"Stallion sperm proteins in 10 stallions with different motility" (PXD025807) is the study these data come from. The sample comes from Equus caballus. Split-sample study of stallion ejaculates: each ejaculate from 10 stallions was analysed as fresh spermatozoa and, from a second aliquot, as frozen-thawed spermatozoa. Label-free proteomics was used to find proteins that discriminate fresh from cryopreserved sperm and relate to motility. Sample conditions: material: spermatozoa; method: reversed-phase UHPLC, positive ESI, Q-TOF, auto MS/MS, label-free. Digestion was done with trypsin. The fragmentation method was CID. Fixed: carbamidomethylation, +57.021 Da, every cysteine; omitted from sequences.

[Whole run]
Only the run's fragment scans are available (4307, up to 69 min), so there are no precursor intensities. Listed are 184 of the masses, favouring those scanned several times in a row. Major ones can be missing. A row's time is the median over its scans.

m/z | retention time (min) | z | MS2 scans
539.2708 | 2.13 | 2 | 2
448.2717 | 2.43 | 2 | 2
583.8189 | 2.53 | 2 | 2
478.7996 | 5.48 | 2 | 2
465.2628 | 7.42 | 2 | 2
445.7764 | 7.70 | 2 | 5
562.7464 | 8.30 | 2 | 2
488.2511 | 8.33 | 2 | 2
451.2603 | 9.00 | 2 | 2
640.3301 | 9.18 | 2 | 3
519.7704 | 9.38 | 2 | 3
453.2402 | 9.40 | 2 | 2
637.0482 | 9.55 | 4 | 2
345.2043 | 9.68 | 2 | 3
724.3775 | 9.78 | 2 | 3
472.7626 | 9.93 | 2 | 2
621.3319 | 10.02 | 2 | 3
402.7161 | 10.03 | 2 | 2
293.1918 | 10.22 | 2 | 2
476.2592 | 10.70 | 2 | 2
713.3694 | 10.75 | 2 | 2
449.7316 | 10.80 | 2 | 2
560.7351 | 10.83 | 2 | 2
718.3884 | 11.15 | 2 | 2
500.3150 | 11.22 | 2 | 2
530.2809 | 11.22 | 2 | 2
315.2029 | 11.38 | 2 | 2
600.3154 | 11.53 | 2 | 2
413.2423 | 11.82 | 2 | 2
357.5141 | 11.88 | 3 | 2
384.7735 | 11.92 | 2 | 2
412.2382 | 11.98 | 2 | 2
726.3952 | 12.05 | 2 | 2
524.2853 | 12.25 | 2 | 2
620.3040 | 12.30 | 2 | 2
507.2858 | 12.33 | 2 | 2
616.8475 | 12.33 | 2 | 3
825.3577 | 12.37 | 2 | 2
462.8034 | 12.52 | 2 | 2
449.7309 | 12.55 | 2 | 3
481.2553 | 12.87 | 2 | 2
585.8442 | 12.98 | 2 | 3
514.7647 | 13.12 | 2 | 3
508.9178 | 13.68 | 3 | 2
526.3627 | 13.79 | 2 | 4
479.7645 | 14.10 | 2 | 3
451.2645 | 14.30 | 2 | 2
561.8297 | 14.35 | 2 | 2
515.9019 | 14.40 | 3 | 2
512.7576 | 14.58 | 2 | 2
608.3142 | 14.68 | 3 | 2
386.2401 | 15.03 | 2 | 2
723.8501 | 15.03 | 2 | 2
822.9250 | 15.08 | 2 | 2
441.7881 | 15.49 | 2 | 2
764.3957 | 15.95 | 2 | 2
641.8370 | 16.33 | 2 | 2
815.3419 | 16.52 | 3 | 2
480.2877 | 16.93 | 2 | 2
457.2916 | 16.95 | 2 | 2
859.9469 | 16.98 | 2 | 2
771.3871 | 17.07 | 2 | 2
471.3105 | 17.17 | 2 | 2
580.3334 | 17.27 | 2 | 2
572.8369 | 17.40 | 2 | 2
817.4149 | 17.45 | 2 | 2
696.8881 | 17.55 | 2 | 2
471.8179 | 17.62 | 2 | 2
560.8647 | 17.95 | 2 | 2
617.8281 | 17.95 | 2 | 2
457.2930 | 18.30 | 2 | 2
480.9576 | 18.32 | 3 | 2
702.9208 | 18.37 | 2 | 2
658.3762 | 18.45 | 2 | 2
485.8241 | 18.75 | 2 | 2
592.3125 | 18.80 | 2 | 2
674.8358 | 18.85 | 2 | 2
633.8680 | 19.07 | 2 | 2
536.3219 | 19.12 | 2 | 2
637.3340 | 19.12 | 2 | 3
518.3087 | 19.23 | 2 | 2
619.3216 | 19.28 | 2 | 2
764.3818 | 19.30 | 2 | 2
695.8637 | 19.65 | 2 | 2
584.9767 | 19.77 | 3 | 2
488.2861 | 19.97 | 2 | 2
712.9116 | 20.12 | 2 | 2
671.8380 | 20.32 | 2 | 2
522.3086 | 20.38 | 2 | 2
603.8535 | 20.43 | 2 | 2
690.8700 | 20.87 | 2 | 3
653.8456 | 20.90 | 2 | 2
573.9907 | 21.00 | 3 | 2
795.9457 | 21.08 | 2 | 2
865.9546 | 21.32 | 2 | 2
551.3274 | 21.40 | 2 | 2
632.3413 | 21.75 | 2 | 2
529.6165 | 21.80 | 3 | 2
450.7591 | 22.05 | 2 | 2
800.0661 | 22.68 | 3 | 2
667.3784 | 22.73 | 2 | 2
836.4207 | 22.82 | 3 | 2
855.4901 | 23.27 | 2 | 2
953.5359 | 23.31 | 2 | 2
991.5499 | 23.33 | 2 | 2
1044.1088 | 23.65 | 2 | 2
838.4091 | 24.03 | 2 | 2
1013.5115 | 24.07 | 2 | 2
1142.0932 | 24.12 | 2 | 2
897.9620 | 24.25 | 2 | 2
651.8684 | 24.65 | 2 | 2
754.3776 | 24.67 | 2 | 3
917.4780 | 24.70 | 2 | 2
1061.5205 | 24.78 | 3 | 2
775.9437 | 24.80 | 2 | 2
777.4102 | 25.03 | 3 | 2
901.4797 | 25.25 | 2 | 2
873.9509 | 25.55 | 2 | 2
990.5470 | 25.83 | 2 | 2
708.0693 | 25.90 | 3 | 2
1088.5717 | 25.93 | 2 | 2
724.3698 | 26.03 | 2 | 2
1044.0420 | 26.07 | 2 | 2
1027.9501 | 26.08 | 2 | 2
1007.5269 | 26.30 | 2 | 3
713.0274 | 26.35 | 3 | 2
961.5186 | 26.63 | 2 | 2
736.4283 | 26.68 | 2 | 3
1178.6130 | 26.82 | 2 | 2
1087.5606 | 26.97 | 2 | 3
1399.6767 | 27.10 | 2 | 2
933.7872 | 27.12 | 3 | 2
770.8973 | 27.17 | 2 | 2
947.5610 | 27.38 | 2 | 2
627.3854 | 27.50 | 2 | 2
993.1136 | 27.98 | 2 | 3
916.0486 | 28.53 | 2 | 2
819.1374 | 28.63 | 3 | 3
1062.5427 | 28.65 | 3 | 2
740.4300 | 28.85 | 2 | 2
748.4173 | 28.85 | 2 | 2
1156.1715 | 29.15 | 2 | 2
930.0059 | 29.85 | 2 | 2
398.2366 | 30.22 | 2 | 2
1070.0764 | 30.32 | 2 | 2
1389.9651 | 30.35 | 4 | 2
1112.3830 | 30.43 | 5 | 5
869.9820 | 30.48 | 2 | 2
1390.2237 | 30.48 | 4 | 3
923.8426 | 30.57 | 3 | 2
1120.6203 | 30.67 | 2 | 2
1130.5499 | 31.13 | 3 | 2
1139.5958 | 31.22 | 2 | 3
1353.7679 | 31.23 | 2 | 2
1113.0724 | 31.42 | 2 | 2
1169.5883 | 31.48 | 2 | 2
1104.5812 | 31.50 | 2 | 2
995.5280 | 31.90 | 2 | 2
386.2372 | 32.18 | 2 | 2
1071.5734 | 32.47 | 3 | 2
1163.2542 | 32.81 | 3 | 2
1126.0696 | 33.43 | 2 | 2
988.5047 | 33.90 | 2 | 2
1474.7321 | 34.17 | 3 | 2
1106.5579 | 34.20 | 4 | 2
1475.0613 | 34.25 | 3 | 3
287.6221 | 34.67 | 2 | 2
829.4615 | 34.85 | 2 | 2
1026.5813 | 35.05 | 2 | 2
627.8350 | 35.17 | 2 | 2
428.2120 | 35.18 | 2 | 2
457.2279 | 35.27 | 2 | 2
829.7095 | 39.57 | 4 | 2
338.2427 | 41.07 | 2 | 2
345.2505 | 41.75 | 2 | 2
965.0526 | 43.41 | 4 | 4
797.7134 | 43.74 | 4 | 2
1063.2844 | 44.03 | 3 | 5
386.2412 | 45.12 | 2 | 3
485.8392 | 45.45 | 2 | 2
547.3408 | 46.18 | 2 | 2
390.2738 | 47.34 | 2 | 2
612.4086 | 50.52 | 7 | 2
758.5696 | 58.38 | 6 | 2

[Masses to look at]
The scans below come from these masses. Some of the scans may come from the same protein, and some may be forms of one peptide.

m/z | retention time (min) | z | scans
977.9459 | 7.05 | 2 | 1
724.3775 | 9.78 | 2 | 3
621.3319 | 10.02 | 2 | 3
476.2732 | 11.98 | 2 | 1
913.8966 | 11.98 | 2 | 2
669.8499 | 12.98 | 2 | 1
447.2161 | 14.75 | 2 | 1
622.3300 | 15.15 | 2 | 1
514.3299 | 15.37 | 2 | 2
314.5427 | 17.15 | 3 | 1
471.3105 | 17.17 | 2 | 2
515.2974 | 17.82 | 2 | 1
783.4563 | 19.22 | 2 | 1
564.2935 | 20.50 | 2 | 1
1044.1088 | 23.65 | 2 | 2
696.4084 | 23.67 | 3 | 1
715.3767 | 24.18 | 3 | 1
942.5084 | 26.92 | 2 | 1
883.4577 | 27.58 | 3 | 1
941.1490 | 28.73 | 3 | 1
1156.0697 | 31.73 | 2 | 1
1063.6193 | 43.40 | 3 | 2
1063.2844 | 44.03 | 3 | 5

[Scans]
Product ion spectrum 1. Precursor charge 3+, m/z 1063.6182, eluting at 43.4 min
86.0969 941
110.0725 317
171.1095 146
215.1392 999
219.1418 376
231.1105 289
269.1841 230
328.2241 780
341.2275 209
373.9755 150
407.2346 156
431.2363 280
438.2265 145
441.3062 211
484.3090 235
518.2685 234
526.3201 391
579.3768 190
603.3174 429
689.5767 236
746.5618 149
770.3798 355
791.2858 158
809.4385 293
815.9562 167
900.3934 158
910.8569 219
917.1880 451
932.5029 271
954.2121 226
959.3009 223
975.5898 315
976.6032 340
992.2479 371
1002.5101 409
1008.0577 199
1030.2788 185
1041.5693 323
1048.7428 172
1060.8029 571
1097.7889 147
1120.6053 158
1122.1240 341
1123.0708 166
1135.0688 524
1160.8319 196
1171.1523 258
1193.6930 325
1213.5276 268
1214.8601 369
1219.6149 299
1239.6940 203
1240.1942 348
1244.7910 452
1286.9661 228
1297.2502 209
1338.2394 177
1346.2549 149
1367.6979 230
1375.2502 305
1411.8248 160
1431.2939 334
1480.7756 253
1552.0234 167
Candidate: TLLLGVLHVLDALLVHIEGHLQSLATQQR with an M+1 precursor - leaning
Fragment ions: imm L/I 86.0969; imm H 110.0725; b2 215.1392; b3 328.2241; y3 431.2363; b4 441.3062; b6-H2O 579.3768; y5 603.3174; y14 2+ 809.4385; y26 3+ 954.2121; b18 2+ 975.5898; y21 2+ 1171.1523; y22 2+ 1239.6940; y22 2+ M+1 1240.1942; y12 1367.6979; y13 1480.7756

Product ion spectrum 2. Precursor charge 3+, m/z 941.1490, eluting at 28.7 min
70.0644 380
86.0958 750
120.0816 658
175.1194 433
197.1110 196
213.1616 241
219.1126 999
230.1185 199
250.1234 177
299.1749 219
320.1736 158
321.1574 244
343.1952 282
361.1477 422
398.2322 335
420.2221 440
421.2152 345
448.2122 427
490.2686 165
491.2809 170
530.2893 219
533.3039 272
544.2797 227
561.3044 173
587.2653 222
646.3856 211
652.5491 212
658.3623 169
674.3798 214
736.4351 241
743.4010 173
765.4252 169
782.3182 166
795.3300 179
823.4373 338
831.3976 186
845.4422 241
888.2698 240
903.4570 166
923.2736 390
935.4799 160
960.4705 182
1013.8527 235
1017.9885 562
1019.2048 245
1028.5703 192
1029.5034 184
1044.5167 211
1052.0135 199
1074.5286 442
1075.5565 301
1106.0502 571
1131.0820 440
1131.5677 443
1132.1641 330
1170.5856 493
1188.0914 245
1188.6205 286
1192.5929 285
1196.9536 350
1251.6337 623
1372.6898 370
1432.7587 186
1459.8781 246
Candidate: AFTQLLLDDDCPTAIFPSRPFLQR - fairly confident
Fragment ions: imm P 70.0644; imm L/I 86.0958; imm F 120.0816; y1 175.1194; b2 219.1126; TQL internal 343.1952; a4 420.2221; b4 448.2122; a5 533.3039; b5-NH3 544.2797; b5 561.3044; a6 646.3856; b6 674.3798; y13 2+ 765.4252; y14 2+ 845.4422; p-NH3 3+ 935.4799; y16 2+ 960.4705; y17 2+ 1017.9885; y18 2+ 1074.5286; y19 2+ 1131.0820; y21 2+ 1251.6337

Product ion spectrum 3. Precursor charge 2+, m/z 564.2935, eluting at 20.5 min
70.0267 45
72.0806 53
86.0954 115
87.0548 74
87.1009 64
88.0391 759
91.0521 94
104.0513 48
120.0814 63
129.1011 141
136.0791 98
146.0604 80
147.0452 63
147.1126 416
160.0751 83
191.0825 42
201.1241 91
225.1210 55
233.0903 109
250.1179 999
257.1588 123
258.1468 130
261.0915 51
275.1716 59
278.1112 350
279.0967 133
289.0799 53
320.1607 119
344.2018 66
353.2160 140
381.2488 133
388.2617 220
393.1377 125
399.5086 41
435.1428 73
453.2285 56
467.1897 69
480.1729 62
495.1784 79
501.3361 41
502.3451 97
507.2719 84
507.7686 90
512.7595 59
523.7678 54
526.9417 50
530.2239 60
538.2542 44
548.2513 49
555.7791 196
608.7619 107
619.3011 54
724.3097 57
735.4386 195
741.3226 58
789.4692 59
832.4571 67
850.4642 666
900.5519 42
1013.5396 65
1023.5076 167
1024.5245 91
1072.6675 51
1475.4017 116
Candidate: NYDSFLLQK - confident
Fragment ions: imm L/I 86.0954; a1 87.0548; imm D 88.0391; imm F 120.0814; y1-H2O 129.1011; y1 147.1126; a2 250.1179; y2-H2O 257.1588; y2-NH3 258.1468; b2-NH3 261.0915; y2 275.1716; b2 278.1112; YD internal 279.0967; y3 388.2617; b3 393.1377; b4 480.1729; y4 501.3361; y8 2+ 507.2719; y8 2+ M+1 507.7686; p-NH3 2+ 555.7791; y6 735.4386; y7-H2O 832.4571; y7 850.4642; y8 1013.5396

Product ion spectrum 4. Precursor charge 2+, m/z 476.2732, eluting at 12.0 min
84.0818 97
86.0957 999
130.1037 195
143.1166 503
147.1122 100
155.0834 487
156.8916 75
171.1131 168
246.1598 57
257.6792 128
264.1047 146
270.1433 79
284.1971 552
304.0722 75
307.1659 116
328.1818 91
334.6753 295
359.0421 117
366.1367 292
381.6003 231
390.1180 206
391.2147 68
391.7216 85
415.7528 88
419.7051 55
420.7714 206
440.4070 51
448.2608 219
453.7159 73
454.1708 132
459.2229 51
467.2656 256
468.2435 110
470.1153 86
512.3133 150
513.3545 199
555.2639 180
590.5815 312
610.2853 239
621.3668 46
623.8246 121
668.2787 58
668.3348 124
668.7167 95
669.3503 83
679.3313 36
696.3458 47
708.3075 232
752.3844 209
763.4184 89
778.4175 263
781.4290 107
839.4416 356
Candidate: GLILDHGAR - fairly confident
Fragment ions: imm L/I 86.0957; a2 143.1166; b2 171.1131; y2 246.1598; b3 284.1971; y6 2+ 334.6753; y7 2+ 391.2147; p-H2O 2+ 467.2656; b5 512.3133; y5 555.2639; y6 668.3348; y7-H2O 763.4184; y7 781.4290

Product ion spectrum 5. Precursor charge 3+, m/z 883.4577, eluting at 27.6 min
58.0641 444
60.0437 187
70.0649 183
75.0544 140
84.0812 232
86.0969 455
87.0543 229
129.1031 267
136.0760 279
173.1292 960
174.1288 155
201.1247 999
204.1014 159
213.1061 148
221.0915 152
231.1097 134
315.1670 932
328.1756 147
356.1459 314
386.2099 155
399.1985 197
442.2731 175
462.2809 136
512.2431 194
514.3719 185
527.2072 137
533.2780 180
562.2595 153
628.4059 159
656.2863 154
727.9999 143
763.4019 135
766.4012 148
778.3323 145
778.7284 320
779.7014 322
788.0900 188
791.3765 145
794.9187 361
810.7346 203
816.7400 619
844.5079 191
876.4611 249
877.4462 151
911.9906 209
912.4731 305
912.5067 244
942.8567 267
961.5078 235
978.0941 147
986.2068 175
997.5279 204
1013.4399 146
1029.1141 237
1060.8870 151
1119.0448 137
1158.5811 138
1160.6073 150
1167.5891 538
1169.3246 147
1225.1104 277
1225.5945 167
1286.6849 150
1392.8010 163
Candidate: SINPDEAVAYGAAVQAAILMGDKSEK - fairly confident
Fragment ions: a1 60.0437; imm P 70.0649; imm K-NH3 84.0812; imm L/I 86.0969; imm N 87.0543; y1-H2O 129.1031; imm Y 136.0760; a2 173.1292; b2 201.1247; b3 315.1670; b6 656.2863; y15 2+ 766.4012; y23 3+ 778.7284; y16 2+ 794.9187; y24 3+ 816.7400; y17 2+ 876.4611; p-H2O 3+ 877.4462; y19 2+ 961.5078; y22 2+ 1119.0448; y23-H2O 2+ 1158.5811; y23 2+ 1167.5891

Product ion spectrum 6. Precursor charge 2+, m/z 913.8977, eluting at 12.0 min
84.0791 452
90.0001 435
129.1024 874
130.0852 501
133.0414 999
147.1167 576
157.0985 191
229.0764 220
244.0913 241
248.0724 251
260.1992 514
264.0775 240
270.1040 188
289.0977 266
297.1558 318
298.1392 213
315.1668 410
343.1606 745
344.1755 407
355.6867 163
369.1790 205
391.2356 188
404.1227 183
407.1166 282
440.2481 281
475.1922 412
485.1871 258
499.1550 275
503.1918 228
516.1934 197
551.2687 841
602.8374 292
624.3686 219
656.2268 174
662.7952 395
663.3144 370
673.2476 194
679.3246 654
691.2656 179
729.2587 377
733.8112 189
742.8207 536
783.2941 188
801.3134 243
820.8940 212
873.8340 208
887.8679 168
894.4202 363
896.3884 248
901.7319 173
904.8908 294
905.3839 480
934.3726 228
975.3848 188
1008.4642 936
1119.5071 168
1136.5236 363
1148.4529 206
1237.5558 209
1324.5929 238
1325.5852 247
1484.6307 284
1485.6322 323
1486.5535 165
Candidate: GEGVCSTQNSQQCMLK - confident
Fragment ions: y1-H2O 129.1024; y1-NH3 130.0852; imm C(cam) 133.0414; GV internal 157.0985; b3 244.0913; y2 260.1992; QC internal 289.0977; a4 315.1668; b4 343.1606; y3 391.2356; b5-H2O 485.1871; b5 503.1918; y4 551.2687; y11 2+ 662.7952; b7-H2O 673.2476; y5 679.3246; b7 691.2656; y12-H2O 2+ 733.8112; y12 2+ 742.8207; b8-H2O 801.3134; y7 894.4202; p-H2O 2+ 904.8908; p-NH3 2+ 905.3839; y8 1008.4642; y9-NH3 1119.5071; y9 1136.5236; b11 1148.4529; y10 1237.5558; y11 1324.5929; y11 M+1 1325.5852; y12 1484.6307; y12 M+1 1485.6322

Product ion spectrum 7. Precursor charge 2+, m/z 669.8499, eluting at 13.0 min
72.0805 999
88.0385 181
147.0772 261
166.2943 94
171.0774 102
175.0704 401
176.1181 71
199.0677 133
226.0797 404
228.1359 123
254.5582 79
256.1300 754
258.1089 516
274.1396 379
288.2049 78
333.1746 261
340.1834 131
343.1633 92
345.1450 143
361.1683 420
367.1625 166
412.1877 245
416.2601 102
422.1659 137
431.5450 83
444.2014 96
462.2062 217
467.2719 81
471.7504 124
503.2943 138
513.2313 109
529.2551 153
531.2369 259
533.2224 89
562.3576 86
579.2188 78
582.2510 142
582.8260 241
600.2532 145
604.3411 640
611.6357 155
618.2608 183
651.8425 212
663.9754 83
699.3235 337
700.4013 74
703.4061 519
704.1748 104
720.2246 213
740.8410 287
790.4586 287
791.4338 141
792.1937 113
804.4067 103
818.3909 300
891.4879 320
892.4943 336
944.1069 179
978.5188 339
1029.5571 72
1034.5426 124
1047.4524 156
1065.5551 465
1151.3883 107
Candidate: SSVSSTSVTSQIR - confident
Fragment ions: imm V 72.0805; a2 147.0772; b2 175.0704; b3-H2O 256.1300; b3 274.1396; y2 288.2049; a4 333.1746; b4-H2O 343.1633; b4 361.1683; y3 416.2601; y4 503.2943; b6-H2O 531.2369; y5 604.3411; y6 703.4061; b9-H2O 818.3909; y8 891.4879; y8 M+1 892.4943; y9 978.5188; y10 1065.5551

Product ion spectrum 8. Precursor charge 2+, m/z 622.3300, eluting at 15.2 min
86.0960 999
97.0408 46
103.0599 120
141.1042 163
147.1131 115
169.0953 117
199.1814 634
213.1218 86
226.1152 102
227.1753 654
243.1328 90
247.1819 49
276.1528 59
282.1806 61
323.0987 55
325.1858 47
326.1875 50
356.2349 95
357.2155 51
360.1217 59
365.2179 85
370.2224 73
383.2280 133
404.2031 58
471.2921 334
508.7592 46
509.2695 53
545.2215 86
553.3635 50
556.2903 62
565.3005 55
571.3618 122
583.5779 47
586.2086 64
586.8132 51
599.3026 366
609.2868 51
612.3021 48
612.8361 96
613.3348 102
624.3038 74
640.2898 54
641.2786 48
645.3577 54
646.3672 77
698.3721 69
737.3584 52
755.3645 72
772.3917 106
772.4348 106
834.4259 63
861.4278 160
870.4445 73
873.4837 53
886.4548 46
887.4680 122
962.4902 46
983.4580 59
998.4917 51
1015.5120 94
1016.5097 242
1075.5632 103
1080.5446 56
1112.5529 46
Candidate: APITYVPPEEK - confident
Fragment ions: imm L/I 86.0960; a2 141.1042; y1 147.1131; b2 169.0953; y2 276.1528; b3 282.1806; b4-H2O 365.2179; b4 383.2280; y10 2+ 586.8132; y5 599.3026; p-H2O 2+ 613.3348; b6 645.3577; y6 698.3721; y7 861.4278; y8 962.4902; y9 1075.5632

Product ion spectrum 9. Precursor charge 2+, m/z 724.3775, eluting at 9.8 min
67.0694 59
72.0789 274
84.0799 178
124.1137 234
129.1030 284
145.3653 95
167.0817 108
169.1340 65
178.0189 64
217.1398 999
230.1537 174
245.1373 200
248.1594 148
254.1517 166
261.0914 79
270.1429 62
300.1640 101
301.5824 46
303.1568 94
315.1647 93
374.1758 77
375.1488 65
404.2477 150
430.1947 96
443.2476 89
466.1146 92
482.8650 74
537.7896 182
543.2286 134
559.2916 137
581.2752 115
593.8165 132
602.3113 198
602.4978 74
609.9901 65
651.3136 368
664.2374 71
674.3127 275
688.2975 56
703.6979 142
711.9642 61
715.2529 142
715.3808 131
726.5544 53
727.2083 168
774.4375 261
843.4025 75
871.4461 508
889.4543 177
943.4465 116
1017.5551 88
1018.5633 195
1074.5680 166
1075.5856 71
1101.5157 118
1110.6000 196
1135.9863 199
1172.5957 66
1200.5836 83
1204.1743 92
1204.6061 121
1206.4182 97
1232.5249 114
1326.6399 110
Candidate: LMEGKDPATTGVTK - confident
Fragment ions: imm V 72.0789; imm K-NH3 84.0799; y1-H2O 129.1030; a2 217.1398; y2 248.1594; PAT internal 270.1429; EGK internal 315.1647; b3 374.1758; y4 404.2477; y11 2+ 537.7896; b5 559.2916; y12 2+ 602.3113; b13 2+ 651.3136; b6 674.3127; y8 774.4375; y9-H2O 871.4461; y9 889.4543; b9 943.4465; y10 1017.5551; y11 1074.5680; b11 1101.5157; a12 1172.5957; b12 1200.5836

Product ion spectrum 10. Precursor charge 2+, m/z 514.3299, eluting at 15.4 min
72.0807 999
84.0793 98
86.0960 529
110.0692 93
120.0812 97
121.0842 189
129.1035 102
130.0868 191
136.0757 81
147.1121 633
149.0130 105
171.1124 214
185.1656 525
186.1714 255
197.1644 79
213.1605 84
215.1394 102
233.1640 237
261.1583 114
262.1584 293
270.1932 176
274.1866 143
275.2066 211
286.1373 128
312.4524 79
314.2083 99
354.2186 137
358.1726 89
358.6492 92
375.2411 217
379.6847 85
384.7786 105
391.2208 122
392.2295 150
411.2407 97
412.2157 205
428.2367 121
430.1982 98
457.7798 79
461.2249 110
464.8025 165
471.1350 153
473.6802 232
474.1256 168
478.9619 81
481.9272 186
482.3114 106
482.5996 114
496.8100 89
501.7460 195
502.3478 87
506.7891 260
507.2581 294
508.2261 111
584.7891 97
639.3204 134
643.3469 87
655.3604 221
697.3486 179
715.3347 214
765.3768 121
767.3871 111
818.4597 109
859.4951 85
Candidate: LVGALLGEKK - leaning
Fragment ions: imm V 72.0807; imm K-NH3 84.0793; imm L/I 86.0960; y1-H2O 129.1035; y1-NH3 130.0868; y1 147.1121; a2 185.1656; b2 213.1605; y2 275.2066; y9 2+ 457.7798

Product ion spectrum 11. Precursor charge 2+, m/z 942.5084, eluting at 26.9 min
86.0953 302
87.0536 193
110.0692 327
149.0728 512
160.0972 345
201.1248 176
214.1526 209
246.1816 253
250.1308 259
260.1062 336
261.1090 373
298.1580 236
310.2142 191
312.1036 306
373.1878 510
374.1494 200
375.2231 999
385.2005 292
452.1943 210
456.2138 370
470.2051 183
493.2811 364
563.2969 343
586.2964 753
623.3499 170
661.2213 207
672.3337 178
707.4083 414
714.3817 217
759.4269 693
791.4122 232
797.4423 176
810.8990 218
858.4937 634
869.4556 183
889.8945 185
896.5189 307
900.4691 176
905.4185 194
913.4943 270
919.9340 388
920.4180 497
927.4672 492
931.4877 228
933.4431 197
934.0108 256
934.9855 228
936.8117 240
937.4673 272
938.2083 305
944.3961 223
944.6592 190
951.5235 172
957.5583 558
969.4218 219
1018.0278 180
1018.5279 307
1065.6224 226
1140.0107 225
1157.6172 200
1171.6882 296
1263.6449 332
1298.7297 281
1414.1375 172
Candidate: MQINVQNVVVGDLVEVK - fairly confident
Fragment ions: imm L/I 86.0953; y2 246.1816; b2 260.1062; b3 373.1878; y3 375.2231; b4-NH3 470.2051; b5 586.2964; y7 759.4269; y8 858.4937; b8 927.4672; p-NH3 2+ 934.0108; y9 957.5583; y12 1298.7297

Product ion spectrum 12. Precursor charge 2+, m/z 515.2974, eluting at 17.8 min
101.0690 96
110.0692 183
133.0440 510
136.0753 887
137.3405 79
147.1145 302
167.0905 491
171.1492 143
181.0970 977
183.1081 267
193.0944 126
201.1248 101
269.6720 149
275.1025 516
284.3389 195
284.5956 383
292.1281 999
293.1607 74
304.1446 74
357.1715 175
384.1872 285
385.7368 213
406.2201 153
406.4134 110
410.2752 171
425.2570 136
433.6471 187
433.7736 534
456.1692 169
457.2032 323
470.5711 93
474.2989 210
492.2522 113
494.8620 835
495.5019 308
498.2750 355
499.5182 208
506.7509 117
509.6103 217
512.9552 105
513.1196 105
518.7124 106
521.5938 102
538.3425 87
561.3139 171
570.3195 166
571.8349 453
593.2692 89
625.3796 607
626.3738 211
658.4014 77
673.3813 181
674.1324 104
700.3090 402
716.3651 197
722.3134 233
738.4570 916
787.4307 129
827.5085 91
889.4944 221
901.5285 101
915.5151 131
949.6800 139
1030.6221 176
Candidate: YQISIHLR - fairly confident
Fragment ions: imm Q 101.0690; imm H 110.0692; imm Y 136.0753; y4 2+ 269.6720; b2-NH3 275.1025; b2 292.1281; y3 425.2570; b4 492.2522; y4 538.3425; y5 625.3796; y6 738.4570

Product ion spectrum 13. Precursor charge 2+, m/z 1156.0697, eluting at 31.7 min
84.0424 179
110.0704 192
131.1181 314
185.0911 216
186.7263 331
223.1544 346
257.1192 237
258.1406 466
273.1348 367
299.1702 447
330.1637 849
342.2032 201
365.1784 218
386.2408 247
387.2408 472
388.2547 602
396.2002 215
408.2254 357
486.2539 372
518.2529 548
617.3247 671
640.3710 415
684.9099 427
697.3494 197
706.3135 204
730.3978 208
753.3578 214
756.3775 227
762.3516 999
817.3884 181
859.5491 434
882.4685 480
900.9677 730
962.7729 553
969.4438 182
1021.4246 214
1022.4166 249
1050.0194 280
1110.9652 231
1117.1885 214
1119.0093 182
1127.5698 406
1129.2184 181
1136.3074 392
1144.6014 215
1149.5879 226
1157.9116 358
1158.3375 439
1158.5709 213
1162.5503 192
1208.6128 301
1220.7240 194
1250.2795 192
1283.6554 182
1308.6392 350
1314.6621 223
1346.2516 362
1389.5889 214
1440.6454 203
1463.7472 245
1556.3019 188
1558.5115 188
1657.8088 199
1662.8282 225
Candidate: [Gln->pyro-Glu]-QTPSDHICVFNWLLNDLQK - fairly confident
Fragment ions: imm H 110.0704; a2 185.0911; y2-NH3 258.1406; y3 388.2547; y4-NH3 486.2539; y5 617.3247; y6 730.3978; b7 762.3516; b9 1021.4246; y17 2+ 1050.0194

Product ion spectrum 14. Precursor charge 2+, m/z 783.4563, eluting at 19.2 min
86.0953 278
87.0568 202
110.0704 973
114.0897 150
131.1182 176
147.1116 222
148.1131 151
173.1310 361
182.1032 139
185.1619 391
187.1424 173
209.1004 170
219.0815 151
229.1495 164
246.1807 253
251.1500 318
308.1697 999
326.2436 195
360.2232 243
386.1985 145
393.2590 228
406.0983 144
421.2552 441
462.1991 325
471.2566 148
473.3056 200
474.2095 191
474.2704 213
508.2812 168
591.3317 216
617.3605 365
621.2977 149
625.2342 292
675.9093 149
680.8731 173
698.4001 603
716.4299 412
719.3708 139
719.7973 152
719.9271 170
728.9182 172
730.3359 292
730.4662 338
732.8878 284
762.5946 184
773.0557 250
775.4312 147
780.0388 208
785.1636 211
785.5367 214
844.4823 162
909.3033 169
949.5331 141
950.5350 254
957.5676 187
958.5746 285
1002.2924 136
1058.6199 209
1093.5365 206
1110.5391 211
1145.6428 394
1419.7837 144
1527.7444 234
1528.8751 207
Candidate: VAHLSTLQVGSLNVK - confident
Fragment ions: imm L/I 86.0953; imm H 110.0704; y1 147.1116; AH internal 209.1004; y2-NH3 229.1495; y2 246.1807; HL internal 251.1500; b3 308.1697; y3 360.2232; a4 393.2590; b4 421.2552; y4 473.3056; b5 508.2812; b6-H2O 591.3317; y6 617.3605; y13 2+ 698.4001; y7 716.4299; y8 844.4823; b9 949.5331; y9 957.5676; y10 1058.6199; y11 1145.6428; b14 1419.7837

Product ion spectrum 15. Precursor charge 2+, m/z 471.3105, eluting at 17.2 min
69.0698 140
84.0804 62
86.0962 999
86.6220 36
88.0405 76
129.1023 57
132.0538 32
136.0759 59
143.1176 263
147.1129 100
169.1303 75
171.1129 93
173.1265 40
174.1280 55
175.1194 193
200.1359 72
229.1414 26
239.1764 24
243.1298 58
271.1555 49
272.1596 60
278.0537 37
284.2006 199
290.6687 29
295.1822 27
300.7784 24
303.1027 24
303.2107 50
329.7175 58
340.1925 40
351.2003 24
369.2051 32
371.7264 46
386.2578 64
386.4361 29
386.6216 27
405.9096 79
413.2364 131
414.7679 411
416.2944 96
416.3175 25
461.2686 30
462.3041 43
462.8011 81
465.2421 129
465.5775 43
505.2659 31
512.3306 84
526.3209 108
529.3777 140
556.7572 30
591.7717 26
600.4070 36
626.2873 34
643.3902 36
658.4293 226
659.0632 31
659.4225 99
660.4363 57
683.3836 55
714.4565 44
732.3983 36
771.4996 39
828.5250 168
Candidate: IGIEIIKR - confident
Fragment ions: imm K-NH3 84.0804; imm L/I 86.0962; a2 143.1176; b2 171.1129; y1 175.1194; b3 284.2006; y2 303.2107; y5 2+ 329.7175; y6 2+ 386.2578; b4 413.2364; y7 2+ 414.7679; y3 416.2944; p-H2O 2+ 462.3041; p-NH3 2+ 462.8011; b5 526.3209; y4 529.3777; y5 658.4293; y6 771.4996; y7 828.5250

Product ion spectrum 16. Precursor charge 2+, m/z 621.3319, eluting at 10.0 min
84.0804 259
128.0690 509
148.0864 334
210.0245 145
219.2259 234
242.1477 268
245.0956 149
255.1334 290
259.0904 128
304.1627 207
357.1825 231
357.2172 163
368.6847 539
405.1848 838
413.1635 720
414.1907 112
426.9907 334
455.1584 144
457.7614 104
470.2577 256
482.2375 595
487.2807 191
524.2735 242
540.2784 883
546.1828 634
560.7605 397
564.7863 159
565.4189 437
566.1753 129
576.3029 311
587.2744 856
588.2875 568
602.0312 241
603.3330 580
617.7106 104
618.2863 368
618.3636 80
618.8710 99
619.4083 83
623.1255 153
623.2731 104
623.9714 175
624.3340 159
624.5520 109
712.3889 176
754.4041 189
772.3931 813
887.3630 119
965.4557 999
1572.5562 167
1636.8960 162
Candidate: LGADIGKGPEER - confident
Fragment ions: imm K-NH3 84.0804; b3 242.1477; y2 304.1627; b4 357.1825; b5 470.2577; y11 2+ 564.7863; y5 587.2744; b8 712.3889; y7 772.3931

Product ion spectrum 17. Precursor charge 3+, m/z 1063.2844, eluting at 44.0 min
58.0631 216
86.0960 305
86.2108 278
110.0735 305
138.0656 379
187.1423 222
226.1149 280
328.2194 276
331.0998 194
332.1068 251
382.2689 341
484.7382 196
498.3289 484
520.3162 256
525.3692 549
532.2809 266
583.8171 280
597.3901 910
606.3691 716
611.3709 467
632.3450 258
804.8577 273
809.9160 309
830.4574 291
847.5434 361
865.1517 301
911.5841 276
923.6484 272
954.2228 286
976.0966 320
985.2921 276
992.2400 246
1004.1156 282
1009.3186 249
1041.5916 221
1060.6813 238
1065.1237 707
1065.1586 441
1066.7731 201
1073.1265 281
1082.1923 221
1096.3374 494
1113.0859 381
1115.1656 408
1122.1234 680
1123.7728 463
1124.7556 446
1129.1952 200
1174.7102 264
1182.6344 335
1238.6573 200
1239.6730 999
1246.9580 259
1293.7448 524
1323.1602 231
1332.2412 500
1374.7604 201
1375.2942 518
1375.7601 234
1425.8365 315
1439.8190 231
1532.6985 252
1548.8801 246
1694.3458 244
Candidate: TLLLGVLHVLDALLVHIEGHLQSLATQQR - fairly confident
Fragment ions: imm L/I 86.0960; imm H 110.0735; a2 187.1423; b3 328.2194; b5 498.3289; y4 532.2809; b6 597.3901; b8 847.5434; b19 2+ 1004.1156; y20-NH3 2+ 1113.0859; b21 2+ 1129.1952; b11 1174.7102; y11 1238.6573; y22 2+ 1239.6730

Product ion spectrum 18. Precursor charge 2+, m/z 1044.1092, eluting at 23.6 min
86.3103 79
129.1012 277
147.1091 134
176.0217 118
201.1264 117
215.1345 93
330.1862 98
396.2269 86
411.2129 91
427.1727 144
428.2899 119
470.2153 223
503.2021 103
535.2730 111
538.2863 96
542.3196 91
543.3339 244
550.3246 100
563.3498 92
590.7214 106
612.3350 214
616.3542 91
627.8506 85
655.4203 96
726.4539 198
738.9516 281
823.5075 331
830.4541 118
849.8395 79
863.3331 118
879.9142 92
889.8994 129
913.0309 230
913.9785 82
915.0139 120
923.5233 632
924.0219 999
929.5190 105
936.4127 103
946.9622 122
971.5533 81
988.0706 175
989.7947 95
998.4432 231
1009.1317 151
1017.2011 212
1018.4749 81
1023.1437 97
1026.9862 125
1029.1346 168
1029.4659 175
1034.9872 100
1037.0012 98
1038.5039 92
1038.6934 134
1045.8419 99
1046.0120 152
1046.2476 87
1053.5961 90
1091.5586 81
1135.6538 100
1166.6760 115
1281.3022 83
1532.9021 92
Candidate: LKPSEGPVLITEPALNPLAK - confident
Fragment ions: y1-H2O 129.1012; y2-NH3 201.1264; PALN internal 396.2269; y4 428.2899; b5-NH3 538.2863; y5 542.3196; b6 612.3350; y6 655.4203; y7 726.4539; y8 823.5075; b16 2+ 830.4541; y18-NH3 2+ 915.0139; y18 2+ 923.5233; y18 2+ M+1 924.0219; y10 1053.5961; b11 1135.6538; y11 1166.6760; y15 1532.9021

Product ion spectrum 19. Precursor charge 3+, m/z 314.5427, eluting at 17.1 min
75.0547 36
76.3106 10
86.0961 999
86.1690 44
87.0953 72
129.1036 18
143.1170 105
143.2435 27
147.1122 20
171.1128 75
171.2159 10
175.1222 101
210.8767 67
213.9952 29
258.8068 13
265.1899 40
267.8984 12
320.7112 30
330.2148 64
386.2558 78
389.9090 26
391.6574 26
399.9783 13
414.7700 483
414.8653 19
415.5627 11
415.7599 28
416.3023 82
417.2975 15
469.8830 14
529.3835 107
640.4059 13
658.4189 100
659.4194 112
The same neutral mass as scan 15, at another charge and at about the same time. The peaks in common include scan 15's b2, y1, y3, y4, y5, y6 2+ and y7 2+.
Candidate: IGIEIIKR - confident
Fragment ions: imm L/I 86.0961; a2 143.1170; b2 171.1128; y1 175.1222; y4 2+ 265.1899; y5-H2O 2+ 320.7112; y6 2+ 386.2558; y7 2+ 414.7700; y3 416.3023; y4 529.3835; y5-H2O 640.4059; y5 658.4189

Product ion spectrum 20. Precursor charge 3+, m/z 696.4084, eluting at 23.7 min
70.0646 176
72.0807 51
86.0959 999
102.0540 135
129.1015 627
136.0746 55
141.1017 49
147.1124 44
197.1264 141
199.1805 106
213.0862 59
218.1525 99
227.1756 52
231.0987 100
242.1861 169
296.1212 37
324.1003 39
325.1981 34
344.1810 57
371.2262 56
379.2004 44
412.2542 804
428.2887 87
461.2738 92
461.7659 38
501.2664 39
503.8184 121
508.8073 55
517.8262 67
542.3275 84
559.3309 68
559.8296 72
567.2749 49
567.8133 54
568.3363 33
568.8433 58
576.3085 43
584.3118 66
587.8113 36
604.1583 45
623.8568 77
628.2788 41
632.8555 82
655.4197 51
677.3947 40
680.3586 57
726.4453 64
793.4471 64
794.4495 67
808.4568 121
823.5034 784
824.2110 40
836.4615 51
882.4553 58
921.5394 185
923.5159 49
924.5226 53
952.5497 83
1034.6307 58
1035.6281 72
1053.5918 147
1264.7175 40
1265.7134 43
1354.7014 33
The same neutral mass as scan 18, in a different charge state and at about the same time. Shared peaks include that scan's y4, y5, y6, y7, y8, y10 and y18 2+.
Candidate: LKPSEGPVLITEPALNPLAK - confident
Fragment ions: imm P 70.0646; imm V 72.0807; imm L/I 86.0959; imm E 102.0540; y1-H2O 129.1015; y1 147.1124; PV internal 197.1264; LI-CO internal 199.1805; TE-H2O internal 213.0862; y2 218.1525; LI internal 227.1756; TE internal 231.0987; b2 242.1861; ITE internal 344.1810; y8 2+ 412.2542; y4 428.2887; b9 2+ 461.2738; b10-H2O 2+ 508.8073; y5 542.3275; b11-H2O 2+ 559.3309; b11-NH3 2+ 559.8296; PSEGPV internal 567.2749; b11 2+ 568.3363; b12-H2O 2+ 623.8568; b12 2+ 632.8555; y6 655.4197; y7 726.4453; b8 808.4568; y8 823.5034; b9 921.5394; y18 2+ 923.5159; y9 952.5497; b10 1034.6307; b10 M+1 1035.6281; y10 1053.5918; b12 1264.7175; b12 M+1 1265.7134

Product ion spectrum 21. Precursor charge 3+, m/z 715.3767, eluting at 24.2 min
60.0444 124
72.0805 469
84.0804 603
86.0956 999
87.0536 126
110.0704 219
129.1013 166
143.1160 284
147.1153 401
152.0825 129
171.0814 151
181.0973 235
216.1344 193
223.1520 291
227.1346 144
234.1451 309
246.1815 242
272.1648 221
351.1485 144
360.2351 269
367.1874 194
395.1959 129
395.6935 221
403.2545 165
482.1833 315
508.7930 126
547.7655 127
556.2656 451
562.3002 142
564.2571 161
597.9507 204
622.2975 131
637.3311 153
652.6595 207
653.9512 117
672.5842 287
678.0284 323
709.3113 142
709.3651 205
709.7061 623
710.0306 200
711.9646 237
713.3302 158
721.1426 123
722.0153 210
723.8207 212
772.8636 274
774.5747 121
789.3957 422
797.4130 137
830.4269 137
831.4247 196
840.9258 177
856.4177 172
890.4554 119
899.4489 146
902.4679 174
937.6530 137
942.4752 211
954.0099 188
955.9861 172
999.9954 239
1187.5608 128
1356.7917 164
Candidate: NLRDIDEVSSLLHTSVMSK - confident
Fragment ions: imm S 60.0444; imm V 72.0805; imm K-NH3 84.0804; imm L/I 86.0956; a1 87.0536; imm H 110.0704; y1-H2O 129.1013; y1 147.1153; y2-H2O 216.1344; y2 234.1451; y7 2+ 395.1959; b10-H2O 2+ 556.2656; y13 2+ 709.3651; p-NH3 3+ 709.7061; y7 789.3957; b14 2+ 797.4130; b15 2+ 840.9258; b7 856.4177; b16 2+ 890.4554; y8 902.4679; b17 2+ 955.9861

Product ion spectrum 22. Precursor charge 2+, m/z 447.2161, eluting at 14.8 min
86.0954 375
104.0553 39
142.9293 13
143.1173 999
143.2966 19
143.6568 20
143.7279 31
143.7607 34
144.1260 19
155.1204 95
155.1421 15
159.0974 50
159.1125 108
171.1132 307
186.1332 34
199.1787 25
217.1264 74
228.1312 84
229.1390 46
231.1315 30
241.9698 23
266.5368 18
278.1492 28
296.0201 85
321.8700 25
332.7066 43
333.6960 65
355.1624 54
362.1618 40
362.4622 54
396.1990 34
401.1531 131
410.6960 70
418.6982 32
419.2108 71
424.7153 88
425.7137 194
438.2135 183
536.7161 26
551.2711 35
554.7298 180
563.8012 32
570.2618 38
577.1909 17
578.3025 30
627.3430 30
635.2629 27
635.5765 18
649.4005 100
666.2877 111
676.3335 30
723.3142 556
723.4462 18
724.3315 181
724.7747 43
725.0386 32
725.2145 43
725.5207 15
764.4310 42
Candidate: GLGDCIMK - fairly confident
Fragment ions: imm L/I 86.0954; imm M 104.0553; a2 143.1173; b2 171.1132; b3 228.1312; y2 278.1492; y6 2+ 362.1618; y7 2+ 418.6982; p-H2O 2+ 438.2135; y4 551.2711; y5 666.2877; y6 723.3142

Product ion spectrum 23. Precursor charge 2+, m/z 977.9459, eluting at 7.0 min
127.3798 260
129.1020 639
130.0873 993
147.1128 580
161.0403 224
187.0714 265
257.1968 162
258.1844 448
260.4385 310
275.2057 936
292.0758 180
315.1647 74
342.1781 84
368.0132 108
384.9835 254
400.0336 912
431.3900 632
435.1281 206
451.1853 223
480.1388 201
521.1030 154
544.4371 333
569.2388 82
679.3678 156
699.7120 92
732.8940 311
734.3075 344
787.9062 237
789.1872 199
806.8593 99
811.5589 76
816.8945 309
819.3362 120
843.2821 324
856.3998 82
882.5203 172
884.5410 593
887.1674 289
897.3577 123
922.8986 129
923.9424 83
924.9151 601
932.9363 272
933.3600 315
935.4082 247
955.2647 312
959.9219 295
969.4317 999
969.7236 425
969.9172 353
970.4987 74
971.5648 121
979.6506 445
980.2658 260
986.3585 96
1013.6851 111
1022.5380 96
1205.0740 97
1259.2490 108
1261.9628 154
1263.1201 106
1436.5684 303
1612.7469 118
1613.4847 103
Compared with scan 6, the neutral mass is about 128.10 Da heavier. Shifted by that mass, divided by the ion's charge: scan 6's y4 to 679.3678 (y5 here), y12 to 1612.7469 (y13 here), y12 2+ to 806.8593 (y13 2+ here).
Candidate: GEGVCSTQNSQQCMLKK - confident
Fragment ions: y1-H2O 129.1020; y1-NH3 130.0873; y1 147.1128; b2 187.0714; y2-H2O 257.1968; y2-NH3 258.1844; y2 275.2057; y5 679.3678; y13 2+ 806.8593; b8 819.3362; y14 2+ 856.3998; b9 933.3600; p-NH3 2+ 969.4317; b13 1436.5684; y13 1612.7469

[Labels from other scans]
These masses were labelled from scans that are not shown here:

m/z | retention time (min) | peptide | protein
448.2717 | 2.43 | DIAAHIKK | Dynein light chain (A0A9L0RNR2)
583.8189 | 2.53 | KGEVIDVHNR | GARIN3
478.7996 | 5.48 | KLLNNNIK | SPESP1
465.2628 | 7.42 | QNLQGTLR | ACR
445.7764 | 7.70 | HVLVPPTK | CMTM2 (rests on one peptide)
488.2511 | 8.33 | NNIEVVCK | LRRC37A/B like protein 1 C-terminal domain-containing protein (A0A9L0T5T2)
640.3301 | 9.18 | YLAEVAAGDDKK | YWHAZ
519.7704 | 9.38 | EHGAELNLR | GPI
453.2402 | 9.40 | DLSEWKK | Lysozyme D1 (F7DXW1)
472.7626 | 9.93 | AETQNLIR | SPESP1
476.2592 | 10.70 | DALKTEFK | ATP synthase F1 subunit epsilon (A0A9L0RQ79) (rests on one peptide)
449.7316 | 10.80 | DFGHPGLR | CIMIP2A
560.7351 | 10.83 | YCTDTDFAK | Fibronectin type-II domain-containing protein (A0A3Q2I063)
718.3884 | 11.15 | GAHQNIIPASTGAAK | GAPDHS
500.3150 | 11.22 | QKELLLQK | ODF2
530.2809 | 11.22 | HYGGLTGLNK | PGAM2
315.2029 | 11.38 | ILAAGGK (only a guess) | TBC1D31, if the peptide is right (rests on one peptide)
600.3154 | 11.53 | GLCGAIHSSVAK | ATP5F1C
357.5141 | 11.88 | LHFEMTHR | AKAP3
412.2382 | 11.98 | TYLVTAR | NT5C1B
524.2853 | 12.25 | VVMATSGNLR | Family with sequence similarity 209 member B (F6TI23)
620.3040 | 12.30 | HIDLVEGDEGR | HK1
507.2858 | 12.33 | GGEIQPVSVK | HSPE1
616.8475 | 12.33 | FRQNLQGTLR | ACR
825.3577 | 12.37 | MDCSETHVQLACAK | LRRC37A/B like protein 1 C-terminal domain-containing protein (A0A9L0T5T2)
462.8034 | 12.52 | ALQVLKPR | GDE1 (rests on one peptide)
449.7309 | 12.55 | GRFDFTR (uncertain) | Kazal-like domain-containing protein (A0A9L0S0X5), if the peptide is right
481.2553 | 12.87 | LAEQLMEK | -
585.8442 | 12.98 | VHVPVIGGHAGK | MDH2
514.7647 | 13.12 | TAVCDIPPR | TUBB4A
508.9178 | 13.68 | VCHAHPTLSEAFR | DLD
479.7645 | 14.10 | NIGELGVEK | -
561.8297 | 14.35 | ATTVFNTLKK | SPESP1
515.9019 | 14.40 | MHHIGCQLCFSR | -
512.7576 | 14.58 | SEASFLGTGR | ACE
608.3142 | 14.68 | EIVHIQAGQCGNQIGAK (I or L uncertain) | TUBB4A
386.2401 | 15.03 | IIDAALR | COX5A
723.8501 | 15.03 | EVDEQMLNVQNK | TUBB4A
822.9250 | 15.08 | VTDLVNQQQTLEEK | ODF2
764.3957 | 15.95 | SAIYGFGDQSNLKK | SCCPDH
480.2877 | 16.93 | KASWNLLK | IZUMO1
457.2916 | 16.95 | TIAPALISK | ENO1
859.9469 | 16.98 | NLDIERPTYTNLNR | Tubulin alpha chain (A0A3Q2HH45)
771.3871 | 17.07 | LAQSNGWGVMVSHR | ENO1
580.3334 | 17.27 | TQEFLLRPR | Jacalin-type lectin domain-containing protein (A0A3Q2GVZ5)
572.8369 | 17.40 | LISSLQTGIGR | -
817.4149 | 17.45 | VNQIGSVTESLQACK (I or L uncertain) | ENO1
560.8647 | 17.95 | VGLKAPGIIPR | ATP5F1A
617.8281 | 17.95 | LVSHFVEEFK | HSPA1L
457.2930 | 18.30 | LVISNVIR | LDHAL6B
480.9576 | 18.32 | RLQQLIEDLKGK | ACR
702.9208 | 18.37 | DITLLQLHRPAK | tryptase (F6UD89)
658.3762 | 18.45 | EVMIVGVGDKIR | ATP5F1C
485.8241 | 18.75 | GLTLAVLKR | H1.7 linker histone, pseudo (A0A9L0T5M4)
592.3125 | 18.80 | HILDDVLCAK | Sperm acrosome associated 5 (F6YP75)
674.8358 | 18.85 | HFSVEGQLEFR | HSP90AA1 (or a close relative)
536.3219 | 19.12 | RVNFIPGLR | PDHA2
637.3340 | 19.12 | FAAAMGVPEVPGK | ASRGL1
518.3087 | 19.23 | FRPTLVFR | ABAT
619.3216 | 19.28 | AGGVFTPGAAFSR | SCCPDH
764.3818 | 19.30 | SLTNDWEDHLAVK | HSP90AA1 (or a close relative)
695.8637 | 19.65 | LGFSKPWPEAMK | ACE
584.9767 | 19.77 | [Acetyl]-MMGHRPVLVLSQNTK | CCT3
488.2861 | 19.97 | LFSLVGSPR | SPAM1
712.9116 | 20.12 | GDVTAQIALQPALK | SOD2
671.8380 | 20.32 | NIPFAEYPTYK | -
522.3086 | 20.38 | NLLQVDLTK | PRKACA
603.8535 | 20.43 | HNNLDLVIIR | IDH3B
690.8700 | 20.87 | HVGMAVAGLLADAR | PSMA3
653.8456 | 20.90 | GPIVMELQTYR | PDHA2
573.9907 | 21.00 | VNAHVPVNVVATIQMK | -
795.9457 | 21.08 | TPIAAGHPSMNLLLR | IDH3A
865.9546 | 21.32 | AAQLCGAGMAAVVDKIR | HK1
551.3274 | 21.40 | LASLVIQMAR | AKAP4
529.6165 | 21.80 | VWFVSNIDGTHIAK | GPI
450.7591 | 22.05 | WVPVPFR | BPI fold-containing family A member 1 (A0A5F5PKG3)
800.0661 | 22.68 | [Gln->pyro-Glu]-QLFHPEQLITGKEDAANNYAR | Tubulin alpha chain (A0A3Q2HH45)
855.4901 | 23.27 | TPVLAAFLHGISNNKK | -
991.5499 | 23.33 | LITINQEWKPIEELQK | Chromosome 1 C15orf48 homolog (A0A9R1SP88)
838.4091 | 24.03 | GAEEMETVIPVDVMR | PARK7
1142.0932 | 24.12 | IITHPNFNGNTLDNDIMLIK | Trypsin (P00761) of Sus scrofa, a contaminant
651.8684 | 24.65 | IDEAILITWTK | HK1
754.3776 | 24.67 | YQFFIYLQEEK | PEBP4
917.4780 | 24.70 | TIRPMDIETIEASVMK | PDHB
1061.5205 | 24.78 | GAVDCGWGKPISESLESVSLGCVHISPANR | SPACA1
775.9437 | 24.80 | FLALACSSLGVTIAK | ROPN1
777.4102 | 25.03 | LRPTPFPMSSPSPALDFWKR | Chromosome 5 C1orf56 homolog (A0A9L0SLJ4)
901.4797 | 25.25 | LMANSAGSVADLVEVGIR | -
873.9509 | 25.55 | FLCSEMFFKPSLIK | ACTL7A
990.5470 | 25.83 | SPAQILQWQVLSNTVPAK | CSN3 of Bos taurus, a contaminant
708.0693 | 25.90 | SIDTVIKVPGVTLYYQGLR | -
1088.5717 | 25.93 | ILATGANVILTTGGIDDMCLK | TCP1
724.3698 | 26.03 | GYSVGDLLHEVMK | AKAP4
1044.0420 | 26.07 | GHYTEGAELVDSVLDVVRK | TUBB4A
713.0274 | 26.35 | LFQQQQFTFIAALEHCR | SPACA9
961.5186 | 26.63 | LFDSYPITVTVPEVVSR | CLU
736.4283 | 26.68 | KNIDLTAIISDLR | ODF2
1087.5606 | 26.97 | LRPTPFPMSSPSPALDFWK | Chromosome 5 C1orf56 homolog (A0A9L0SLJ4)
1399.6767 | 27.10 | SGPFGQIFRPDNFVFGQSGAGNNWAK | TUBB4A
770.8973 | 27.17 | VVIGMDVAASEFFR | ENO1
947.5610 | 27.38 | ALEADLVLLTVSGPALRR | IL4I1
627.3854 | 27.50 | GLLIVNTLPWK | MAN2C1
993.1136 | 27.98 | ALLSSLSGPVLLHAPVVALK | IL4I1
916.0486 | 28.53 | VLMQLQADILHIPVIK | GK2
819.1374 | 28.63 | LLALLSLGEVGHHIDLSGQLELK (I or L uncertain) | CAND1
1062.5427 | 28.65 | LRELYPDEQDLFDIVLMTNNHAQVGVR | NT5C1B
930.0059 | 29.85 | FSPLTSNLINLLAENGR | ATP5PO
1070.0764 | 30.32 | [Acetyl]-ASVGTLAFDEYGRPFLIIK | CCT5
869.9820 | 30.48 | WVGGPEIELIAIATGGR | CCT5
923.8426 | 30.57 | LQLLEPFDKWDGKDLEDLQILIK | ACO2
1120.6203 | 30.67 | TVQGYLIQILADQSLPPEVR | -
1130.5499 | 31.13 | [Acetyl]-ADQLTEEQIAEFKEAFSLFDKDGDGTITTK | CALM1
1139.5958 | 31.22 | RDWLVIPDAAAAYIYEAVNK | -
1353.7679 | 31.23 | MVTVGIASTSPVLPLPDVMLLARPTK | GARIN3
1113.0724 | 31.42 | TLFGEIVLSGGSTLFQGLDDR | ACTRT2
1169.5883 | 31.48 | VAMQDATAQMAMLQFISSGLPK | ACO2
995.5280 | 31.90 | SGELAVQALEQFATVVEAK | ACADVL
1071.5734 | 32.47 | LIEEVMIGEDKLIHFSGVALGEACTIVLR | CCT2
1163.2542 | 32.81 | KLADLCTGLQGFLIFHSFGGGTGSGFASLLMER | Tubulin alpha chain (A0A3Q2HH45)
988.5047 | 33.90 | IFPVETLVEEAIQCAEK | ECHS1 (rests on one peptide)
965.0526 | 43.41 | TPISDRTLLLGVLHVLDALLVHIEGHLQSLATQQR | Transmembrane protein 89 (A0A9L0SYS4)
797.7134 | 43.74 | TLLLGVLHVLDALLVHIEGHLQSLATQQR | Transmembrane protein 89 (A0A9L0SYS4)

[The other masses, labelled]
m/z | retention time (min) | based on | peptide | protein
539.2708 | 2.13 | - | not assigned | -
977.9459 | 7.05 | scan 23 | GEGVCSTQNSQQCMLKK | ACRV1
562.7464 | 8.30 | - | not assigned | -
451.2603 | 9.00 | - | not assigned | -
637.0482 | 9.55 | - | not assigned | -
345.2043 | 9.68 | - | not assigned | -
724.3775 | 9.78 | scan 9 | LMEGKDPATTGVTK | TPPP2
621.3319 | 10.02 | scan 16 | LGADIGKGPEER | SLC25A31
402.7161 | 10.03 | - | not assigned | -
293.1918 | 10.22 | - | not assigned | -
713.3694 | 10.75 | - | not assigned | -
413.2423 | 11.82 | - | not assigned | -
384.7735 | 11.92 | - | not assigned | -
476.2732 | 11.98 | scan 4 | GLILDHGAR | CCT6B
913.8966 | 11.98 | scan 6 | GEGVCSTQNSQQCMLK | ACRV1
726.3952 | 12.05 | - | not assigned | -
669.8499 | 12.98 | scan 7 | SSVSSTSVTSQIR | TSC22D4
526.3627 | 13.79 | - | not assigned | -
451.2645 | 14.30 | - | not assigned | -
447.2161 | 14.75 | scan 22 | GLGDCIMK | SLC25A31
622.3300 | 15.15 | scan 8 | APITYVPPEEK | SAXO1
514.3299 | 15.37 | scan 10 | LVGALLGEKK (uncertain) | AKAP4, if the peptide is right
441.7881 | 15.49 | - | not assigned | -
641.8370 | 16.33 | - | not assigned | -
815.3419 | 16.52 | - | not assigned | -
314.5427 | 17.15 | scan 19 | IGIEIIKR | HSPD1
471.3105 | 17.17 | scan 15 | IGIEIIKR | HSPD1
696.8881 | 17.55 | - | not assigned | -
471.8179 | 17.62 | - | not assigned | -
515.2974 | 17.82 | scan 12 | YQISIHLR | ATP1A4
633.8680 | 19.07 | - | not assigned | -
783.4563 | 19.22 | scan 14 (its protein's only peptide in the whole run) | VAHLSTLQVGSLNVK | HAGH (rests on one peptide)
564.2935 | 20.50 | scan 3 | NYDSFLLQK | BTB domain-containing protein (F7A6Z7)
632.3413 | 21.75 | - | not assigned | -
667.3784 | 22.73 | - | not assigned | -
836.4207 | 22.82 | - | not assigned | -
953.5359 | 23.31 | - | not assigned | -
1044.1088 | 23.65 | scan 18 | LKPSEGPVLITEPALNPLAK | ACTRT3
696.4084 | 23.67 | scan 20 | LKPSEGPVLITEPALNPLAK | ACTRT3
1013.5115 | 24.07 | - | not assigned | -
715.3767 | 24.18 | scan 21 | NLRDIDEVSSLLHTSVMSK | CCT8
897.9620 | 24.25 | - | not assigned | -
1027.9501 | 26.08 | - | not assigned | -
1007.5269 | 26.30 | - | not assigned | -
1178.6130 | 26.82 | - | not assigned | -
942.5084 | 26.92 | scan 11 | MQINVQNVVVGDLVEVK | ATP1A4
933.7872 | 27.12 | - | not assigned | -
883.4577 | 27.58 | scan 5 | SINPDEAVAYGAAVQAAILMGDKSEK | HSPA1L
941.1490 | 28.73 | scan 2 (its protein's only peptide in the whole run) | AFTQLLLDDDCPTAIFPSRPFLQR | SLC44A5 (rests on one peptide)
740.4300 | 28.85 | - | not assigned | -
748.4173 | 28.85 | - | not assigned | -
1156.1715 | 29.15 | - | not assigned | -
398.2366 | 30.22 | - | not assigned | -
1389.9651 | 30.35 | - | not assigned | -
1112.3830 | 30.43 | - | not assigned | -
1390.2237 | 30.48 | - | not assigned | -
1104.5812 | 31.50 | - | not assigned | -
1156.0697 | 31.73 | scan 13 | [Gln->pyro-Glu]-QTPSDHICVFNWLLNDLQK | AKAP4
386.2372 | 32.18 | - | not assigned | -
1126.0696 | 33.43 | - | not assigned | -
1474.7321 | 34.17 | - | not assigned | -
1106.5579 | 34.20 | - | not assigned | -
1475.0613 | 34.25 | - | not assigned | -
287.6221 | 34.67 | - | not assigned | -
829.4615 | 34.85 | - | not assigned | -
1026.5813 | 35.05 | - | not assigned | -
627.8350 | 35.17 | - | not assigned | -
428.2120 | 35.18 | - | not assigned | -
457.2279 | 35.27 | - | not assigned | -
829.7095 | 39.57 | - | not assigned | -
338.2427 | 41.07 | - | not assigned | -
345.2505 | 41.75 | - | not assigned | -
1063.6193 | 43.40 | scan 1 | TLLLGVLHVLDALLVHIEGHLQSLATQQR with an M+1 precursor (uncertain) | Transmembrane protein 89 (A0A9L0SYS4), if the peptide is right
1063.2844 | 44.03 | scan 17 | TLLLGVLHVLDALLVHIEGHLQSLATQQR | Transmembrane protein 89 (A0A9L0SYS4)
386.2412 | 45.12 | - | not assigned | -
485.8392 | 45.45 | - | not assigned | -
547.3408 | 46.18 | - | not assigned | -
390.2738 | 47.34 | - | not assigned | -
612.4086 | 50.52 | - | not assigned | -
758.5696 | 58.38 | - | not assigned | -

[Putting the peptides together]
- Scans 6 and 23: 2 peptides of Acrosomal vesicle protein 1 (ACRV1, A0A3Q2I040). These scans cover residues 133-149 of its 193 residues.
- Scans 11 and 12: 2 peptides of Sodium/potassium-transporting ATPase subunit alpha (ATP1A4, A0A9L0QX34). These scans cover residues 217-233 and 527-534 of its 1060 residues.
- Scans 16 and 22: 2 peptides of ADP/ATP translocase (SLC25A31, F7DPW3). These scans cover residues 157-168 and 172-179 of its 323 residues.